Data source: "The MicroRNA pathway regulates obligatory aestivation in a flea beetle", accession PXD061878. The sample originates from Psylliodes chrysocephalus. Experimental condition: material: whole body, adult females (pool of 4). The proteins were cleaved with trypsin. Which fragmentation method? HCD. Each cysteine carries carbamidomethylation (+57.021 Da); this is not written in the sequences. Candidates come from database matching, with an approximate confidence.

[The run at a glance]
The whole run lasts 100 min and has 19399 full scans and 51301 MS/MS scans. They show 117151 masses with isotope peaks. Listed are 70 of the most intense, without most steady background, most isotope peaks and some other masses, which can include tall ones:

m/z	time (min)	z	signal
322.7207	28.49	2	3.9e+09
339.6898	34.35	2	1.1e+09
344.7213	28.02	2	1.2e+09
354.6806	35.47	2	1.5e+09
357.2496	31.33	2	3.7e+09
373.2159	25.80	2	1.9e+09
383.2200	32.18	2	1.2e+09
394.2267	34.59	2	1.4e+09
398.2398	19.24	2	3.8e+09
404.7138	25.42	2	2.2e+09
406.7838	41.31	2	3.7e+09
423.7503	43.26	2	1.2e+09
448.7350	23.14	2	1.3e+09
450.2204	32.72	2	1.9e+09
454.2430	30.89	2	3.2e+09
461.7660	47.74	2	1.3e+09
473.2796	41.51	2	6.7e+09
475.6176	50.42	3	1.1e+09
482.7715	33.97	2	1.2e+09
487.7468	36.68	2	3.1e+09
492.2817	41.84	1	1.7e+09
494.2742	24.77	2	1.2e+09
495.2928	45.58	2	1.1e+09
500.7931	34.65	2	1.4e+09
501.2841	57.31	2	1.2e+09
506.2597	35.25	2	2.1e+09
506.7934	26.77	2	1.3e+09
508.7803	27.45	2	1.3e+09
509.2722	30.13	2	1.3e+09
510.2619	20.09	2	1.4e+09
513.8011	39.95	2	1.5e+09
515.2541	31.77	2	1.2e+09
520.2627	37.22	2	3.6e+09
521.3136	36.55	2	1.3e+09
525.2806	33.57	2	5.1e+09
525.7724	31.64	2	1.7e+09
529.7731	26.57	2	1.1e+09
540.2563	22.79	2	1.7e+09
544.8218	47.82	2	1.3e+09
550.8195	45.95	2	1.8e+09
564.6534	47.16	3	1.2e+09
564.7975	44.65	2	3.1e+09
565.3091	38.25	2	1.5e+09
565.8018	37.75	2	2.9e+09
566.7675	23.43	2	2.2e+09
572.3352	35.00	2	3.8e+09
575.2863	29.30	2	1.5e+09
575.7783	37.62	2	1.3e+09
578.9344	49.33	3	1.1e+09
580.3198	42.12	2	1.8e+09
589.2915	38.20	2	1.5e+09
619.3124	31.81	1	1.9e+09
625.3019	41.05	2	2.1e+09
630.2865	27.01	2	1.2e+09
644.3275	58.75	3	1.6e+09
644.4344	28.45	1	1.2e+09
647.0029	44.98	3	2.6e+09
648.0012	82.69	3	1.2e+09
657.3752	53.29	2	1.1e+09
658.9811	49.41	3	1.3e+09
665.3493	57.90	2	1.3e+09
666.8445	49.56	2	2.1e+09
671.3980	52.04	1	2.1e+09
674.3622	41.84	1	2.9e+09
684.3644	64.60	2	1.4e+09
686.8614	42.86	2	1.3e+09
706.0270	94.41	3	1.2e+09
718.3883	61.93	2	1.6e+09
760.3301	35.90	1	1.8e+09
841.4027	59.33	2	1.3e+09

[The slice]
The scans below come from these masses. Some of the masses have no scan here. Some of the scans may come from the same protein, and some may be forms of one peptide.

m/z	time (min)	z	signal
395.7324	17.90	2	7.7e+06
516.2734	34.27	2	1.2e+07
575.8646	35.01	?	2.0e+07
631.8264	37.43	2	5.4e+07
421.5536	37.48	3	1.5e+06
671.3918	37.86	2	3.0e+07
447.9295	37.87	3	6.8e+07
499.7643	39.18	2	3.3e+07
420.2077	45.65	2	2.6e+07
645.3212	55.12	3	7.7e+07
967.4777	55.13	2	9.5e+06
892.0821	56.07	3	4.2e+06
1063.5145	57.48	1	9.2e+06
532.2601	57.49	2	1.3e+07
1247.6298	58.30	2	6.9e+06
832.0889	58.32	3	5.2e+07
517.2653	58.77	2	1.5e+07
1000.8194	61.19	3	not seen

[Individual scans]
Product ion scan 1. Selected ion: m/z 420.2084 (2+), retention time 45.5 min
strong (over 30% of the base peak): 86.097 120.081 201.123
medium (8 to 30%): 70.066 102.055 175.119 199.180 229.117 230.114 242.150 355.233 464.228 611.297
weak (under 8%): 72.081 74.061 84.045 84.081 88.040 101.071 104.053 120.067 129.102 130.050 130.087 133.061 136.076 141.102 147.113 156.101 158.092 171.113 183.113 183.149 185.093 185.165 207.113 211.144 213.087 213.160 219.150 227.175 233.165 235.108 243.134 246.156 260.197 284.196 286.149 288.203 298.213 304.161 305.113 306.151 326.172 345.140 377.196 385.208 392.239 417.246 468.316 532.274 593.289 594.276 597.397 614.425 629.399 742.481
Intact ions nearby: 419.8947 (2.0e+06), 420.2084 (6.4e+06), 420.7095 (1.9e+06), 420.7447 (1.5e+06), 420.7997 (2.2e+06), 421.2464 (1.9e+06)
First choice: DLFSMAR (99%)
Source protein: AAA+ ATPase domain-containing protein (PSYICH_LOCUS7359, A0A9P0CQK3)
Fragment ions: imm. L/I = 86.097, a1+ = 88.040, imm. M = 104.053, imm. F = 120.081, y1-NH3+ = 158.092, y1+ = 175.119, a2+ = 201.123, int. FS-CO = 207.113, b2+ = 229.117, int. FS = 235.108, y2+ = 246.156, y5++ = 306.151, y3+ = 377.196, y4+ = 464.228, y5-H2O+ = 593.289, y5-NH3+ = 594.276, y5+ = 611.297

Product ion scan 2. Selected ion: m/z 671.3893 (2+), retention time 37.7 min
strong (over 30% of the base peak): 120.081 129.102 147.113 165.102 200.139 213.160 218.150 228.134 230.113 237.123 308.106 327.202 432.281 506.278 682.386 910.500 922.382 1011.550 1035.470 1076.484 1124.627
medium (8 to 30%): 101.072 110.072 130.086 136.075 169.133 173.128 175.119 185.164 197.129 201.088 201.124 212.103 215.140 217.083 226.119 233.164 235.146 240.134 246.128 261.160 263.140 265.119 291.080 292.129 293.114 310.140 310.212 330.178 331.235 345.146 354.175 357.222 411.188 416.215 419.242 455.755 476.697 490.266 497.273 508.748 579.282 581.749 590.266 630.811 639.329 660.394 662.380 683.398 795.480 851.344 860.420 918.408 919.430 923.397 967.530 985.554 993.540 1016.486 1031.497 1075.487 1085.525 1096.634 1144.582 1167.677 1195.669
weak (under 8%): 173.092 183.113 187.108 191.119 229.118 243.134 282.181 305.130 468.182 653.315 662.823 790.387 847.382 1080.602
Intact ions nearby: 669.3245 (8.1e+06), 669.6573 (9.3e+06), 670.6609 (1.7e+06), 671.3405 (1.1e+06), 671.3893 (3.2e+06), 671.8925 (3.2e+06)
First choice: SLRPLDIDTIAK (99%)
Source protein: Pyruvate dehydrogenase E1 component subunit beta (PSYICH_LOCUS291, A0A9P0CI83)
Fragment ions: y1-H2O+ = 129.102, y1-NH3+ = 130.086, y1+ = 147.113, a2+ = 173.128, b2-H2O+ = 183.113, y2-H2O+ = 200.139, b2+ = 201.124, y2+ = 218.150, y3+ = 331.235, b3+ = 357.222, y4+ = 432.281, b8++ = 455.755, b9-H2O++ = 497.273, b9++ = 506.278, y6+ = 660.394, parent-H2O++ = 662.380, b6+ = 682.386, b7+ = 795.480, b8+ = 910.500, y9+ = 985.554, b9-H2O+ = 993.540, b9+ = 1011.550, a10+ = 1096.634, b10+ = 1124.627, a11+ = 1167.677, b11+ = 1195.669

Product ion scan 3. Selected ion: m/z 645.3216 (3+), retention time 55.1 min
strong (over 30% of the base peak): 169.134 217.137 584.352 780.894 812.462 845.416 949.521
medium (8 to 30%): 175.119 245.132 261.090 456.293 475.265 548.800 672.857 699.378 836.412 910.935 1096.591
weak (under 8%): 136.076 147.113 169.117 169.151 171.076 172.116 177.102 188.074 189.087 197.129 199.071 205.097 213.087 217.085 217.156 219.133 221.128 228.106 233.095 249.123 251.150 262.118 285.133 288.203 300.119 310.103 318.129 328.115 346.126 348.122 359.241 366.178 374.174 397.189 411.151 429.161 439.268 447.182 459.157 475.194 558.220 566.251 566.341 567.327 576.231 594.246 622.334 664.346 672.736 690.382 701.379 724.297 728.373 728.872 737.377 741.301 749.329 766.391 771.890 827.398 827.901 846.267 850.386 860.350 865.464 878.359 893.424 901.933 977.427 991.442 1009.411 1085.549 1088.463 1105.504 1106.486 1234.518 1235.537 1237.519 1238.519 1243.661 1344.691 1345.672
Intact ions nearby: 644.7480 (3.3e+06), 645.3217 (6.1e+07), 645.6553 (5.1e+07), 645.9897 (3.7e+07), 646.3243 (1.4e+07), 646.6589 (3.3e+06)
First choice: IMESETFFHLDQPAIR (99%)
Source protein: Pyruvate dehydrogenase E1 component subunit beta (PSYICH_LOCUS291, A0A9P0CI83)
Fragment ions: y1+ = 175.119, a2+ = 217.137, int. TF-CO = 221.128, int. ME-CO = 233.095, b2+ = 245.132, int. TF = 249.123, int. HL = 251.150, int. ME = 261.090, int. FH = 285.133, y2+ = 288.203, int. SET-H2O = 300.119, int. SET = 318.129, int. ESE-H2O = 328.115, int. ESE = 346.126, int. MES = 348.122, y3+ = 359.241, int. HLD = 366.178, b3+ = 374.174, y4-NH3+ = 439.268, y4+ = 456.293, y8++ = 475.265, y9++ = 548.800, y5-NH3+ = 567.327, y5+ = 584.352, y10++ = 622.334, y11-NH3++ = 664.346, y11++ = 672.857, y6+ = 699.378, y12-H2O++ = 728.373, y12-NH3++ = 728.872, y12++ = 737.377, y13-H2O++ = 771.890, y13++ = 780.894, y7+ = 812.462, y14-H2O++ = 836.412, y14++ = 845.416, y15-H2O++ = 901.933, y15++ = 910.935, y8+ = 949.521, y9+ = 1096.591, y10+ = 1243.661

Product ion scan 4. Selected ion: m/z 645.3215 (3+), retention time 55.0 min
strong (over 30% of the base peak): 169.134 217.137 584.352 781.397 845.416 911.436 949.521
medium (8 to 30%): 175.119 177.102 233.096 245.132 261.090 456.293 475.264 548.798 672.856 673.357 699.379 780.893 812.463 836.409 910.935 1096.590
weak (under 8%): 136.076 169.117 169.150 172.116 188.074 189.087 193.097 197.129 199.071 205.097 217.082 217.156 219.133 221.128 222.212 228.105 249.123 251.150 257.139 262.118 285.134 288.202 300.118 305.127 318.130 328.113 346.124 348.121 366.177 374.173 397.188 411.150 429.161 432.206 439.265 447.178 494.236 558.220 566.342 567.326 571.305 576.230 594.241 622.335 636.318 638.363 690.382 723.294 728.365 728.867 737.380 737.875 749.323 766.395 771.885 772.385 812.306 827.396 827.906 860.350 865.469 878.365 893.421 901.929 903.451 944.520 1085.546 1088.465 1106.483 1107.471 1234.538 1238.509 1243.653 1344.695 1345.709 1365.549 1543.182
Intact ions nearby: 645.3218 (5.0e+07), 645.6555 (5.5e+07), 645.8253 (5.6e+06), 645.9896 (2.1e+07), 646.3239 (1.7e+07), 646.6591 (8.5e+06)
Same precursor as scan 3 and at about the same time. Shared peaks include scan 3's y9++, y10+, y10++, y11++, y12++, y13++, y14++ and y15++.
First choice: IMESETFFHLDQPAIR (99%)
Source protein: Pyruvate dehydrogenase E1 component subunit beta (PSYICH_LOCUS291, A0A9P0CI83)
Fragment ions: y1+ = 175.119, int. ES-CO = 189.087, int. ES-H2O = 199.071, int. ES = 217.082, a2+ = 217.137, int. TF-CO = 221.128, int. ME-CO = 233.096, b2+ = 245.132, int. TF = 249.123, int. HL = 251.150, int. FH-CO = 257.139, int. ME = 261.090, int. FH = 285.134, y2+ = 288.202, int. SET-H2O = 300.118, int. SET = 318.130, int. ESE-H2O = 328.113, int. ESE = 346.124, int. MES = 348.121, int. HLD = 366.177, b3+ = 374.173, int. FFH = 432.206, y4-NH3+ = 439.265, y4+ = 456.293, y8++ = 475.264, int. HLDQ = 494.236, y9++ = 548.798, y5-NH3+ = 567.326, y5+ = 584.352, y10++ = 622.335, y11++ = 672.856, y11++ isotope = 673.357, y6+ = 699.379, y12-NH3++ = 728.867, y12++ = 737.380, y13-H2O++ = 771.885, y13-NH3++ = 772.385, y13++ = 780.893, y13++ isotope = 781.397, y7+ = 812.463, y14-H2O++ = 836.409, y14++ = 845.416, y15-H2O++ = 901.929, y15++ = 910.935, y15++ isotope = 911.436, y8+ = 949.521, y9+ = 1096.590, y10+ = 1243.653, y11+ = 1344.695, y11+ isotope = 1345.709
Another precursor seems to contribute: GFGYVEFETLK [z=2] - b2+ = 205.097, b3+ = 262.118, y6+ = 766.395, y7+ = 865.469, y9+ = 1085.546

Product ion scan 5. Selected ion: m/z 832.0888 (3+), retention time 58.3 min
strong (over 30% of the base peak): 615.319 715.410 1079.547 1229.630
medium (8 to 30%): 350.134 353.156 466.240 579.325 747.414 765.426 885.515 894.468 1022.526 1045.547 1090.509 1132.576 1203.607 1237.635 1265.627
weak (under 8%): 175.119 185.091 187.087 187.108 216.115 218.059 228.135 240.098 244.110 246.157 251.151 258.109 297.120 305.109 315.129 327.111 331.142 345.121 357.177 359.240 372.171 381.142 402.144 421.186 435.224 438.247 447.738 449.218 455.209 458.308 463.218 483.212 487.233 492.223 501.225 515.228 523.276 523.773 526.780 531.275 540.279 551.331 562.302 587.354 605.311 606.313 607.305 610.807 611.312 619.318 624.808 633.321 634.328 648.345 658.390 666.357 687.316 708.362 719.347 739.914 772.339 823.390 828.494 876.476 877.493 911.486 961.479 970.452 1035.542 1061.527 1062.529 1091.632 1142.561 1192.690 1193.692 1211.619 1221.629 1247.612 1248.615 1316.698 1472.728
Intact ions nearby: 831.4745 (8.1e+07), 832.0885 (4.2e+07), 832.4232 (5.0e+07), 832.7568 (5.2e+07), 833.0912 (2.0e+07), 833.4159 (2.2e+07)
First choice: TNHLISVEQGWPSCGIGAEVLAR (99%)
Source protein: Pyruvate dehydrogenase E1 component subunit beta (PSYICH_LOCUS291, A0A9P0CI83)
Fragment ions: y1+ = 175.119, int. PS = 185.091, int. SV = 187.108, int. GW-CO = 216.115, int. CG = 218.059, int. GIG = 228.135, int. EQ-H2O = 240.098, int. GW = 244.110, y2+ = 246.157, int. HL = 251.151, int. EQ = 258.109, int. EQG-H2O = 297.120, int. EQG = 315.129, int. PSC-H2O = 327.111, int. CGI = 331.142, int. PSC = 345.121, b3+ = 353.156, int. VEQ = 357.177, y3+ = 359.240, int. PSCG = 402.144, a4+ = 438.247, b8++ = 447.738, b4-NH3+ = 449.218, y4+ = 458.308, b4+ = 466.240, int. PSCGI = 515.228, y10++ = 523.276, y10++ isotope = 523.773, b10-H2O++ = 531.275, b10++ = 540.279, a5+ = 551.331, b5-NH3+ = 562.302, b5+ = 579.325, y5+ = 587.354, y12-H2O++ = 606.313, y12++ = 615.319, b11-NH3++ = 624.808, b11++ = 633.321, b6-H2O+ = 648.345, y6+ = 658.390, b6+ = 666.357, y13++ = 708.362, y7+ = 715.410, b7-H2O+ = 747.414, b7+ = 765.426, y8+ = 828.494, y9+ = 885.515, b8+ = 894.468, b9+ = 1022.526, y10+ = 1045.547, b10-NH3+ = 1062.529, b10+ = 1079.547, y11+ = 1132.576, y12-H2O+ = 1211.619, y12+ = 1229.630, a11+ = 1237.635, b11-H2O+ = 1247.612, b11-H2O+ isotope = 1248.615, b11+ = 1265.627, y14+ = 1472.728

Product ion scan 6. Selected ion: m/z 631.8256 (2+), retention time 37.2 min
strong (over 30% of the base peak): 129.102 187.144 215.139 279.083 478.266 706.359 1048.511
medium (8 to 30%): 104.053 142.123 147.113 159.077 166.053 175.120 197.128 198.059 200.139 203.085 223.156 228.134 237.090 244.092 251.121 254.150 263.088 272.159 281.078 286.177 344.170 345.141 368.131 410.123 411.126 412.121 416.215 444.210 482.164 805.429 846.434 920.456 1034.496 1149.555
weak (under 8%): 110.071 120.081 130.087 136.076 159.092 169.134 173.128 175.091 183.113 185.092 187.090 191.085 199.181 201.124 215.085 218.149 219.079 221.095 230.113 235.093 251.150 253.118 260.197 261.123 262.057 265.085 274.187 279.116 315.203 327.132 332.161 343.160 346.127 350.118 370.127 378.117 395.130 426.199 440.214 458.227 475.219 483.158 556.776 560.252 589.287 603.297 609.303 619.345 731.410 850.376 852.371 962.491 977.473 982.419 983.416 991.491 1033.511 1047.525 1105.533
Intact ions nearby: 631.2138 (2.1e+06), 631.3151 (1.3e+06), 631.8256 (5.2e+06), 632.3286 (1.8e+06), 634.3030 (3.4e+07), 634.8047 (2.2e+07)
First choice: ITGADVPMPYAK (99%)
Source protein: Pyruvate dehydrogenase E1 component subunit beta (PSYICH_LOCUS291, A0A9P0CI83)
Fragment ions: imm. M = 104.053, y1-H2O+ = 129.102, y1-NH3+ = 130.087, imm. Y = 136.076, y1+ = 147.113, int. TG = 159.077, a2+ = 187.144, b2-H2O+ = 197.128, y2-H2O+ = 200.139, y2-NH3+ = 201.124, b2+ = 215.139, y2+ = 218.149, int. TGA = 230.113, int. GAD = 244.092, b3-H2O+ = 254.150, int. PY = 261.123, b3+ = 272.159, int. PYA = 332.161, int. GADV = 343.160, int. TGAD = 345.141, b5-H2O+ = 440.214, b5+ = 458.227, y4+ = 478.266, int. PMPYA = 560.252, y5+ = 609.303, y6+ = 706.359, y7+ = 805.429, y8+ = 920.456, y9+ = 991.491, y10+ = 1048.511, y11+ = 1149.555

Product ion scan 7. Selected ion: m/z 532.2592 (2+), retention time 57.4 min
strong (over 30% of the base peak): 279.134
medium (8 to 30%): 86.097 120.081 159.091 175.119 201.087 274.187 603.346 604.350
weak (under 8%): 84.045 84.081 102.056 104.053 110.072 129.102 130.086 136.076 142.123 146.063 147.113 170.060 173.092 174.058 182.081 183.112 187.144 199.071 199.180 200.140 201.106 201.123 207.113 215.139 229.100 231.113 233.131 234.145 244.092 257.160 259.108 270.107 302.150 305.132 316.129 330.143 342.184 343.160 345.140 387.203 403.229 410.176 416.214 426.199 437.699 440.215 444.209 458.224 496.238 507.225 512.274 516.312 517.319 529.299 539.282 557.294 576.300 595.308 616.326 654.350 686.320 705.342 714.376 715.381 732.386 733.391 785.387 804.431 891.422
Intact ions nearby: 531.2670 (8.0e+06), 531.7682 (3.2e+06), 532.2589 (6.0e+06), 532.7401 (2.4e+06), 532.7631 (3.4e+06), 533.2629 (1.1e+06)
Compared with scan 6, this peptide measures about 199.13 Da lighter. The peaks in common include that scan's b2+ and b5+. Moved by the same mass: that scan's y4+ to 279.134 (y2+ here), y5+ to 410.176 (y3+ here), y6+ to 507.225 (y4+ here).
First choice: ITGADVPMPY (99%)
Source protein: Pyruvate dehydrogenase E1 component subunit beta (PSYICH_LOCUS291, A0A9P0CI83)
Fragment ions: imm. L/I = 86.097, imm. M = 104.053, imm. Y = 136.076, y1+ = 182.081, a2+ = 187.144, int. PM-CO = 201.106, b2+ = 215.139, int. PM = 229.100, int. GAD = 244.092, y2+ = 279.134, int. GADV = 343.160, int. TGAD = 345.140, y3+ = 410.176, b5-H2O+ = 440.215, b5+ = 458.224, y4+ = 507.225, a6+ = 529.299, b6-H2O+ = 539.282, b6+ = 557.294, b7+ = 654.350, b8+ = 785.387

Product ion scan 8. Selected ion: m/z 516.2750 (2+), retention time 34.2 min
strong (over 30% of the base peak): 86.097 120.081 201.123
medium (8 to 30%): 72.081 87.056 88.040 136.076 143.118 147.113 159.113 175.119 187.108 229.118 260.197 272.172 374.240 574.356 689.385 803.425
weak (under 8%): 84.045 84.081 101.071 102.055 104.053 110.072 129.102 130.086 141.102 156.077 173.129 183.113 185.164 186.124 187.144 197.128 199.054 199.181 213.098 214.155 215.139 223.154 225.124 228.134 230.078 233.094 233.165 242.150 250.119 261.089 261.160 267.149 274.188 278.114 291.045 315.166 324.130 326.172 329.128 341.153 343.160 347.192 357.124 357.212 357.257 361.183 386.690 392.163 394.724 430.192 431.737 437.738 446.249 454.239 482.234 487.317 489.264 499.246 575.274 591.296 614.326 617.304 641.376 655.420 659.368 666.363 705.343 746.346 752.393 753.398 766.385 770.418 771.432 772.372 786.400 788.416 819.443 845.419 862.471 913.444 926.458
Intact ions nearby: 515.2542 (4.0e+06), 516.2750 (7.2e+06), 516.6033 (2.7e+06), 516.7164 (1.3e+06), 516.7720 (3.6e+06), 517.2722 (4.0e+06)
First choice: DLNDSINLK (90%)
Source protein: AAA+ ATPase domain-containing protein (PSYICH_LOCUS7359, A0A9P0CQK3)
Fragment ions: imm. K-NH3 = 84.081, imm. L/I = 86.097, imm. N = 87.056, a1+ = 88.040, y1-H2O+ = 129.102, y1-NH3+ = 130.086, y1+ = 147.113, a2+ = 201.123, b2+ = 229.118, y2+ = 260.197, a3+ = 315.166, b3+ = 343.160, y3-NH3+ = 357.212, y3+ = 374.240, int. LNDS = 430.192, y5+ = 574.356, y6+ = 689.385, y7-NH3+ = 786.400, y7+ = 803.425

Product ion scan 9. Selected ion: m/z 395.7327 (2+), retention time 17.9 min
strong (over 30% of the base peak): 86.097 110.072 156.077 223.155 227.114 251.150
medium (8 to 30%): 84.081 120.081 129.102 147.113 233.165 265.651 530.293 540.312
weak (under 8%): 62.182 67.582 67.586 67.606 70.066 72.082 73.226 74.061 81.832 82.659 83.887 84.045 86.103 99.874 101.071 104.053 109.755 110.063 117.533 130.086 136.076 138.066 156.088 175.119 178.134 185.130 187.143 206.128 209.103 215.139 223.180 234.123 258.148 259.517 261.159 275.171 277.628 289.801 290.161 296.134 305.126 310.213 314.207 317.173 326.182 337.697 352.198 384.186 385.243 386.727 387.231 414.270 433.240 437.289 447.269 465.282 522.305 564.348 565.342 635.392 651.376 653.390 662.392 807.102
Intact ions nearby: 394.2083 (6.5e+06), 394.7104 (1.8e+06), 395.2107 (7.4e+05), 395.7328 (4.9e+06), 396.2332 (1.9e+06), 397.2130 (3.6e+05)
First choice: HITLVAH (98%)
Source protein: Pyruvate dehydrogenase E1 component subunit beta (PSYICH_LOCUS291, A0A9P0CI83)
Fragment ions: imm. V = 72.082, imm. T = 74.061, imm. L/I = 86.097, imm. H = 110.072, y1-H2O+ = 138.066, y1+ = 156.077, int. IT-CO = 187.143, y2-H2O+ = 209.103, int. IT = 215.139, a2+ = 223.155, y2+ = 227.114, b2+ = 251.150, int. TLV = 314.207, y3+ = 326.182, b3+ = 352.198, int. TLVA = 385.243, parent-H2O++ = 386.727, a4+ = 437.289, b4-H2O+ = 447.269, b4+ = 465.282, y5-H2O+ = 522.305, y5+ = 540.312, b5+ = 564.348, b6+ = 635.392

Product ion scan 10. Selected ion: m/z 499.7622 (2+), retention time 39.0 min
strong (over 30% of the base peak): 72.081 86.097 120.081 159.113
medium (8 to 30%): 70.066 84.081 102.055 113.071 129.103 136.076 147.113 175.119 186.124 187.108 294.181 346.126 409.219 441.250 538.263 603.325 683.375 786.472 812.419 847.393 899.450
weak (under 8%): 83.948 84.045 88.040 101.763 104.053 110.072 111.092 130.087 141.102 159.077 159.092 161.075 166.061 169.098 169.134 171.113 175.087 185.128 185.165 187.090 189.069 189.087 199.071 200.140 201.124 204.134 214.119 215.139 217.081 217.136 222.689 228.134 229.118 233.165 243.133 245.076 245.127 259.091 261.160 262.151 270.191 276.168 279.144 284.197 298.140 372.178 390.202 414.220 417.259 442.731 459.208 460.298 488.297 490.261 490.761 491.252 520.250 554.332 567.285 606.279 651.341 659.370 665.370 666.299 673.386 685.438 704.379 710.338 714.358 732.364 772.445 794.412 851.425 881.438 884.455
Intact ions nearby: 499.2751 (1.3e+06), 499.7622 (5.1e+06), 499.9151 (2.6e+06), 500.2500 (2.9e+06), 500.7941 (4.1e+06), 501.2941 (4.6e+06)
First choice: VSEEIFFK (99%)
Source protein: AAA+ ATPase domain-containing protein (PSYICH_LOCUS7359, A0A9P0CQK3)
Fragment ions: imm. V = 72.081, imm. E-H2O = 84.045, imm. K-NH3 = 84.081, imm. L/I = 86.097, imm. E = 102.055, imm. F = 120.081, y1-H2O+ = 129.103, y1-NH3+ = 130.087, y1+ = 147.113, a2+ = 159.113, b2-H2O+ = 169.098, b2+ = 187.108, int. SE-CO = 189.087, int. SE-H2O = 199.071, int. EI-CO = 215.139, int. SE = 217.081, int. IF-CO = 233.165, int. EI = 243.133, int. EE = 259.091, int. IF = 261.160, y2-H2O+ = 276.168, y2+ = 294.181, b3-H2O+ = 298.140, int. SEE = 346.126, int. EEI = 372.178, int. EIF = 390.202, y3+ = 441.250, int. SEEI = 459.208, parent-H2O++ = 490.761, parent-NH3++ = 491.252, y4+ = 554.332, y5-H2O+ = 665.370, y5+ = 683.375, y6-H2O+ = 794.412, y6+ = 812.419, y7-H2O+ = 881.438, y7+ = 899.450

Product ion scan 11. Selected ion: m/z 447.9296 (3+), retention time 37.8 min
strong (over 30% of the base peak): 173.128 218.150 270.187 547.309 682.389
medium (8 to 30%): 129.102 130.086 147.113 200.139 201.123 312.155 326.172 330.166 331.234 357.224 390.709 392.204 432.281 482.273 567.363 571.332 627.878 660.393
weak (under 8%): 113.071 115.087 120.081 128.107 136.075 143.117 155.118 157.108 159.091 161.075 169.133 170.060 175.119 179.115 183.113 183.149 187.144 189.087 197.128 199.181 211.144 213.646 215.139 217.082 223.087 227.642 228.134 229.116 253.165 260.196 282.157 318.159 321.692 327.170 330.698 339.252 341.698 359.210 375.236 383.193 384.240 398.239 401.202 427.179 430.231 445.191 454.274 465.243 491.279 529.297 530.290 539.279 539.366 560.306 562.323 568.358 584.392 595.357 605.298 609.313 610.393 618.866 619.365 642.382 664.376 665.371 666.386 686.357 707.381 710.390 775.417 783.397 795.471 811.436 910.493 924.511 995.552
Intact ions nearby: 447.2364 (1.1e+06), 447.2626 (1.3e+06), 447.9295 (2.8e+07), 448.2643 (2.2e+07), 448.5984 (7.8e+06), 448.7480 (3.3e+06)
The same neutral mass as scan 2, at another charge and at about the same time. The peaks in common include that scan's b6+, b7+, b8+, y1+, y2+, y3+, y4+ and y6+.
First choice: SLRPLDIDTIAK (99%)
Source protein: Pyruvate dehydrogenase E1 component subunit beta (PSYICH_LOCUS291, A0A9P0CI83)
Fragment ions: y1-H2O+ = 129.102, y1-NH3+ = 130.086, y1+ = 147.113, a2+ = 173.128, b3++ = 179.115, b2-H2O+ = 183.113, int. PL-CO = 183.149, int. TI-CO = 187.144, int. DT-CO = 189.087, int. TI-H2O = 197.128, y2-H2O+ = 200.139, b2+ = 201.123, int. PL = 211.144, int. TI = 215.139, int. DT = 217.082, y2+ = 218.150, b4++ = 227.642, int. LD = 229.116, int. IDT-H2O = 312.155, y6-H2O++ = 321.692, int. PLD = 326.172, int. IDT = 330.166, y6++ = 330.698, y3+ = 331.234, b6++ = 341.698, b3+ = 357.224, b7++ = 398.239, int. DTIA = 401.202, y4+ = 432.281, int. DIDT = 445.191, b4+ = 454.274, int. RPLD = 482.273, y5-H2O+ = 529.297, a5+ = 539.366, y5+ = 547.309, y10-H2O++ = 562.323, b5+ = 567.363, y10++ = 571.332, y11-H2O++ = 618.866, y11-NH3++ = 619.365, y11++ = 627.878, y6-H2O+ = 642.382, y6+ = 660.393, b6-H2O+ = 664.376, b6+ = 682.389, y7+ = 775.417, b7+ = 795.471, b8+ = 910.493

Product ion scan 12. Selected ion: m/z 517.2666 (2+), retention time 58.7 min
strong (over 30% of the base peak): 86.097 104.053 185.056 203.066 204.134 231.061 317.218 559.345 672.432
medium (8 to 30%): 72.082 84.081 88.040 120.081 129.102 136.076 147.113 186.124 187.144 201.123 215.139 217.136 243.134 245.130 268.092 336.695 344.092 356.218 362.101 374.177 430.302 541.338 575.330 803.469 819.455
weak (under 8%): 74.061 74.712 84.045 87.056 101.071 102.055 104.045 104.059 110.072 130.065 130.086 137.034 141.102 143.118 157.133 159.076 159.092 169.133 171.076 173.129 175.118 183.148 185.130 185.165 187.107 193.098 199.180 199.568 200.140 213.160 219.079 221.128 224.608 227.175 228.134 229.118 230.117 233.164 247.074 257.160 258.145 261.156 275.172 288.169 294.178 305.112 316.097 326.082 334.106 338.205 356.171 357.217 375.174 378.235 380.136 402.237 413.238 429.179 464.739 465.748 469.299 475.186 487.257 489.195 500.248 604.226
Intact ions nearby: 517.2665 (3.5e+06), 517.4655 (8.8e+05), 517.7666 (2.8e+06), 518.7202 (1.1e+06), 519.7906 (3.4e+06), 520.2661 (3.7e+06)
First choice: DDMIELLGK (99%)
Source protein: AAA+ ATPase domain-containing protein (PSYICH_LOCUS7359, A0A9P0CQK3)
Fragment ions: imm. E-H2O = 84.045, imm. K-NH3 = 84.081, imm. L/I = 86.097, a1+ = 88.040, imm. E = 102.055, imm. M = 104.053, y1-H2O+ = 129.102, y1-NH3+ = 130.086, y1+ = 147.113, y2-H2O+ = 186.124, y2-NH3+ = 187.107, int. LL-CO = 199.180, a2+ = 203.066, y2+ = 204.134, int. IE-CO = 215.139, int. MI-CO = 217.136, int. DM-CO = 219.079, int. LL = 227.175, b2+ = 231.061, int. IE = 243.134, int. MI = 245.130, int. DM = 247.074, y3+ = 317.218, a3+ = 334.106, int. IEL-H2O = 338.205, b3-H2O+ = 344.092, int. IEL = 356.218, b3+ = 362.101, int. MIE = 374.177, y7++ = 402.237, int. ELLG = 413.238, y4+ = 430.302, int. IELL = 469.299, b4+ = 475.186, int. MIEL = 487.257, y5-H2O+ = 541.338, y5+ = 559.345, b5+ = 604.226, y6+ = 672.432, y7+ = 803.469

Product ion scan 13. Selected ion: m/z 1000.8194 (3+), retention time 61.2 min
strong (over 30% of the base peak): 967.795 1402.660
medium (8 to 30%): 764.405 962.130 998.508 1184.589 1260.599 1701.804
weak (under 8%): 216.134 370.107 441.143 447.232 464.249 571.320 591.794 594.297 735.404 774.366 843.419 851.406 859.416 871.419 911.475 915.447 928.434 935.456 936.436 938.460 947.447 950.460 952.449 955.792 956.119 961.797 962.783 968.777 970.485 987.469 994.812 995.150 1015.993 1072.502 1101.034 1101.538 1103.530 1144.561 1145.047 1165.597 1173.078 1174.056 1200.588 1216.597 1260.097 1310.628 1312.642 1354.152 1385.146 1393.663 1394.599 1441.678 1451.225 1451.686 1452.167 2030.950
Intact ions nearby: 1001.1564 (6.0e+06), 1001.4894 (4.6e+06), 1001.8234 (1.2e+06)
First choice: VPPSTSSGSGIGGSKPYEQWSFGLFGGTGR (99%)
Source protein: AAA+ ATPase domain-containing protein (PSYICH_LOCUS7359, A0A9P0CQK3)
Fragment ions: int. SK = 216.134, y5+ = 447.232, b5-H2O+ = 464.249, y6+ = 594.297, y8+ = 764.405, y15++ = 851.406, y9+ = 911.475, y16++ = 915.447, y17-NH3++ = 950.460, y29+++ = 967.795, b11+ = 970.485, y18++ = 987.469, parent-H2O+++ = 994.812, parent-NH3+++ = 995.150, y10+ = 998.508, y19++ = 1015.993, y21++ = 1101.034, y21++ isotope = 1101.538, y22++ = 1144.561, y23++ = 1173.078, y11+ = 1184.589, y24++ = 1216.597, y25++ = 1260.097, y25++ isotope = 1260.599, y26++ = 1310.628, y12+ = 1312.642, y27++ = 1354.152, b28++ = 1385.146, y28-H2O++ = 1393.663, y28++ = 1402.660, y13+ = 1441.678, y15+ = 1701.804, y19+ = 2030.950

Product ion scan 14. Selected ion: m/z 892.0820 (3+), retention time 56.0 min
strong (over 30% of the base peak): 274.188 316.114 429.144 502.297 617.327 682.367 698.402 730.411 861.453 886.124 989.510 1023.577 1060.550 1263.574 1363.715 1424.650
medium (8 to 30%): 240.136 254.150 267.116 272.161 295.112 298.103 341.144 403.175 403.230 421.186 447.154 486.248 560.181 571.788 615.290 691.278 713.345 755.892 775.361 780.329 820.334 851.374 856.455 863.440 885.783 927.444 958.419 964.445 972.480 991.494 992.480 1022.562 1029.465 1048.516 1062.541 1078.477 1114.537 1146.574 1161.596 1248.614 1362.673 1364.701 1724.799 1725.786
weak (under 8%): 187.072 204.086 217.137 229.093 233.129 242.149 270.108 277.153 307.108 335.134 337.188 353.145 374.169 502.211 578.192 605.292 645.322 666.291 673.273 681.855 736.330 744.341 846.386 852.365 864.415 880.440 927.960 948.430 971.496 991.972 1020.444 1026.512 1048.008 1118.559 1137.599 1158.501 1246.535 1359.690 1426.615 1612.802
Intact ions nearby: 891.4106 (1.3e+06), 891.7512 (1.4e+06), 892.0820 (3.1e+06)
First choice: EGEMMLEKPYSESTAQMIDVEVR picked at isotope +2 (99%)
Source protein: AAA+ ATPase domain-containing protein (PSYICH_LOCUS7359, A0A9P0CQK3)
Fragment ions: b2+ = 187.072, y2+ = 274.188, b3-H2O+ = 298.103, b3+ = 316.114, y3+ = 403.230, b4-H2O+ = 429.144, b4+ = 447.154, y8-H2O++ = 486.248, y4+ = 502.297, b5-H2O+ = 560.181, b5+ = 578.192, y5+ = 617.327, b6-H2O+ = 673.273, b6+ = 691.278, y6+ = 730.411, b7+ = 820.334, y7+ = 861.453, b8+ = 948.430, y8-H2O+ = 971.496, y8-NH3+ = 972.480, y8+ = 989.510, y17++ = 991.494, y18++ = 1048.008, y18++ isotope = 1048.516, y9+ = 1060.550, y10+ = 1161.596, y11+ = 1248.614, y22-NH3++ = 1263.574, y15+ = 1724.799

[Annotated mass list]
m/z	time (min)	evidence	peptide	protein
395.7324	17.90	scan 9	HITLVAH	Pyruvate dehydrogenase E1 component subunit beta (A0A9P0CI83)
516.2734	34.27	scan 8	DLNDSINLK	AAA+ ATPase domain-containing protein (A0A9P0CQK3)
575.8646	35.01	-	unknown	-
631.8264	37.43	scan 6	ITGADVPMPYAK	Pyruvate dehydrogenase E1 component subunit beta (A0A9P0CI83)
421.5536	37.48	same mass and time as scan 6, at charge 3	ITGADVPMPYAK	Pyruvate dehydrogenase E1 component subunit beta (A0A9P0CI83)
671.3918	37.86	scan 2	SLRPLDIDTIAK	Pyruvate dehydrogenase E1 component subunit beta (A0A9P0CI83)
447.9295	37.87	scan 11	SLRPLDIDTIAK	Pyruvate dehydrogenase E1 component subunit beta (A0A9P0CI83)
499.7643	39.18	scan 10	VSEEIFFK	AAA+ ATPase domain-containing protein (A0A9P0CQK3)
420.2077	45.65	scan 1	DLFSMAR	AAA+ ATPase domain-containing protein (A0A9P0CQK3)
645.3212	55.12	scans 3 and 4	IMESETFFHLDQPAIR	Pyruvate dehydrogenase E1 component subunit beta (A0A9P0CI83)
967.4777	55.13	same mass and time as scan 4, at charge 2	IMESETFFHLDQPAIR	Pyruvate dehydrogenase E1 component subunit beta (A0A9P0CI83)
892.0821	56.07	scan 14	EGEMMLEKPYSESTAQMIDVEVR picked at isotope +2	AAA+ ATPase domain-containing protein (A0A9P0CQK3)
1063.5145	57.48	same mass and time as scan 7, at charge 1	ITGADVPMPY	Pyruvate dehydrogenase E1 component subunit beta (A0A9P0CI83)
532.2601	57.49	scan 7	ITGADVPMPY	Pyruvate dehydrogenase E1 component subunit beta (A0A9P0CI83)
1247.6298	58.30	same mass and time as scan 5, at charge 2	TNHLISVEQGWPSCGIGAEVLAR	Pyruvate dehydrogenase E1 component subunit beta (A0A9P0CI83)
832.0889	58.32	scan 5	TNHLISVEQGWPSCGIGAEVLAR	Pyruvate dehydrogenase E1 component subunit beta (A0A9P0CI83)
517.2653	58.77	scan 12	DDMIELLGK	AAA+ ATPase domain-containing protein (A0A9P0CQK3)
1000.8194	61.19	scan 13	VPPSTSSGSGIGGSKPYEQWSFGLFGGTGR	AAA+ ATPase domain-containing protein (A0A9P0CQK3)

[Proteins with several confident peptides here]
- Scans 1, 8, 10, 12, 13 and 14: 6 peptides of AAA+ ATPase domain-containing protein (PSYICH_LOCUS7359, A0A9P0CQK3). These scans cover residues 98-127, 392-398, 534-542, 632-639, 679-701 and 738-746 of its 796 residues.
- Scans 2, 3, 4, 5, 6, 7, 9 and 11: 6 peptides of Pyruvate dehydrogenase E1 component subunit beta (PSYICH_LOCUS291, A0A9P0CI83). These scans cover residues 236-242, 270-281 and 286-336 of its 360 residues.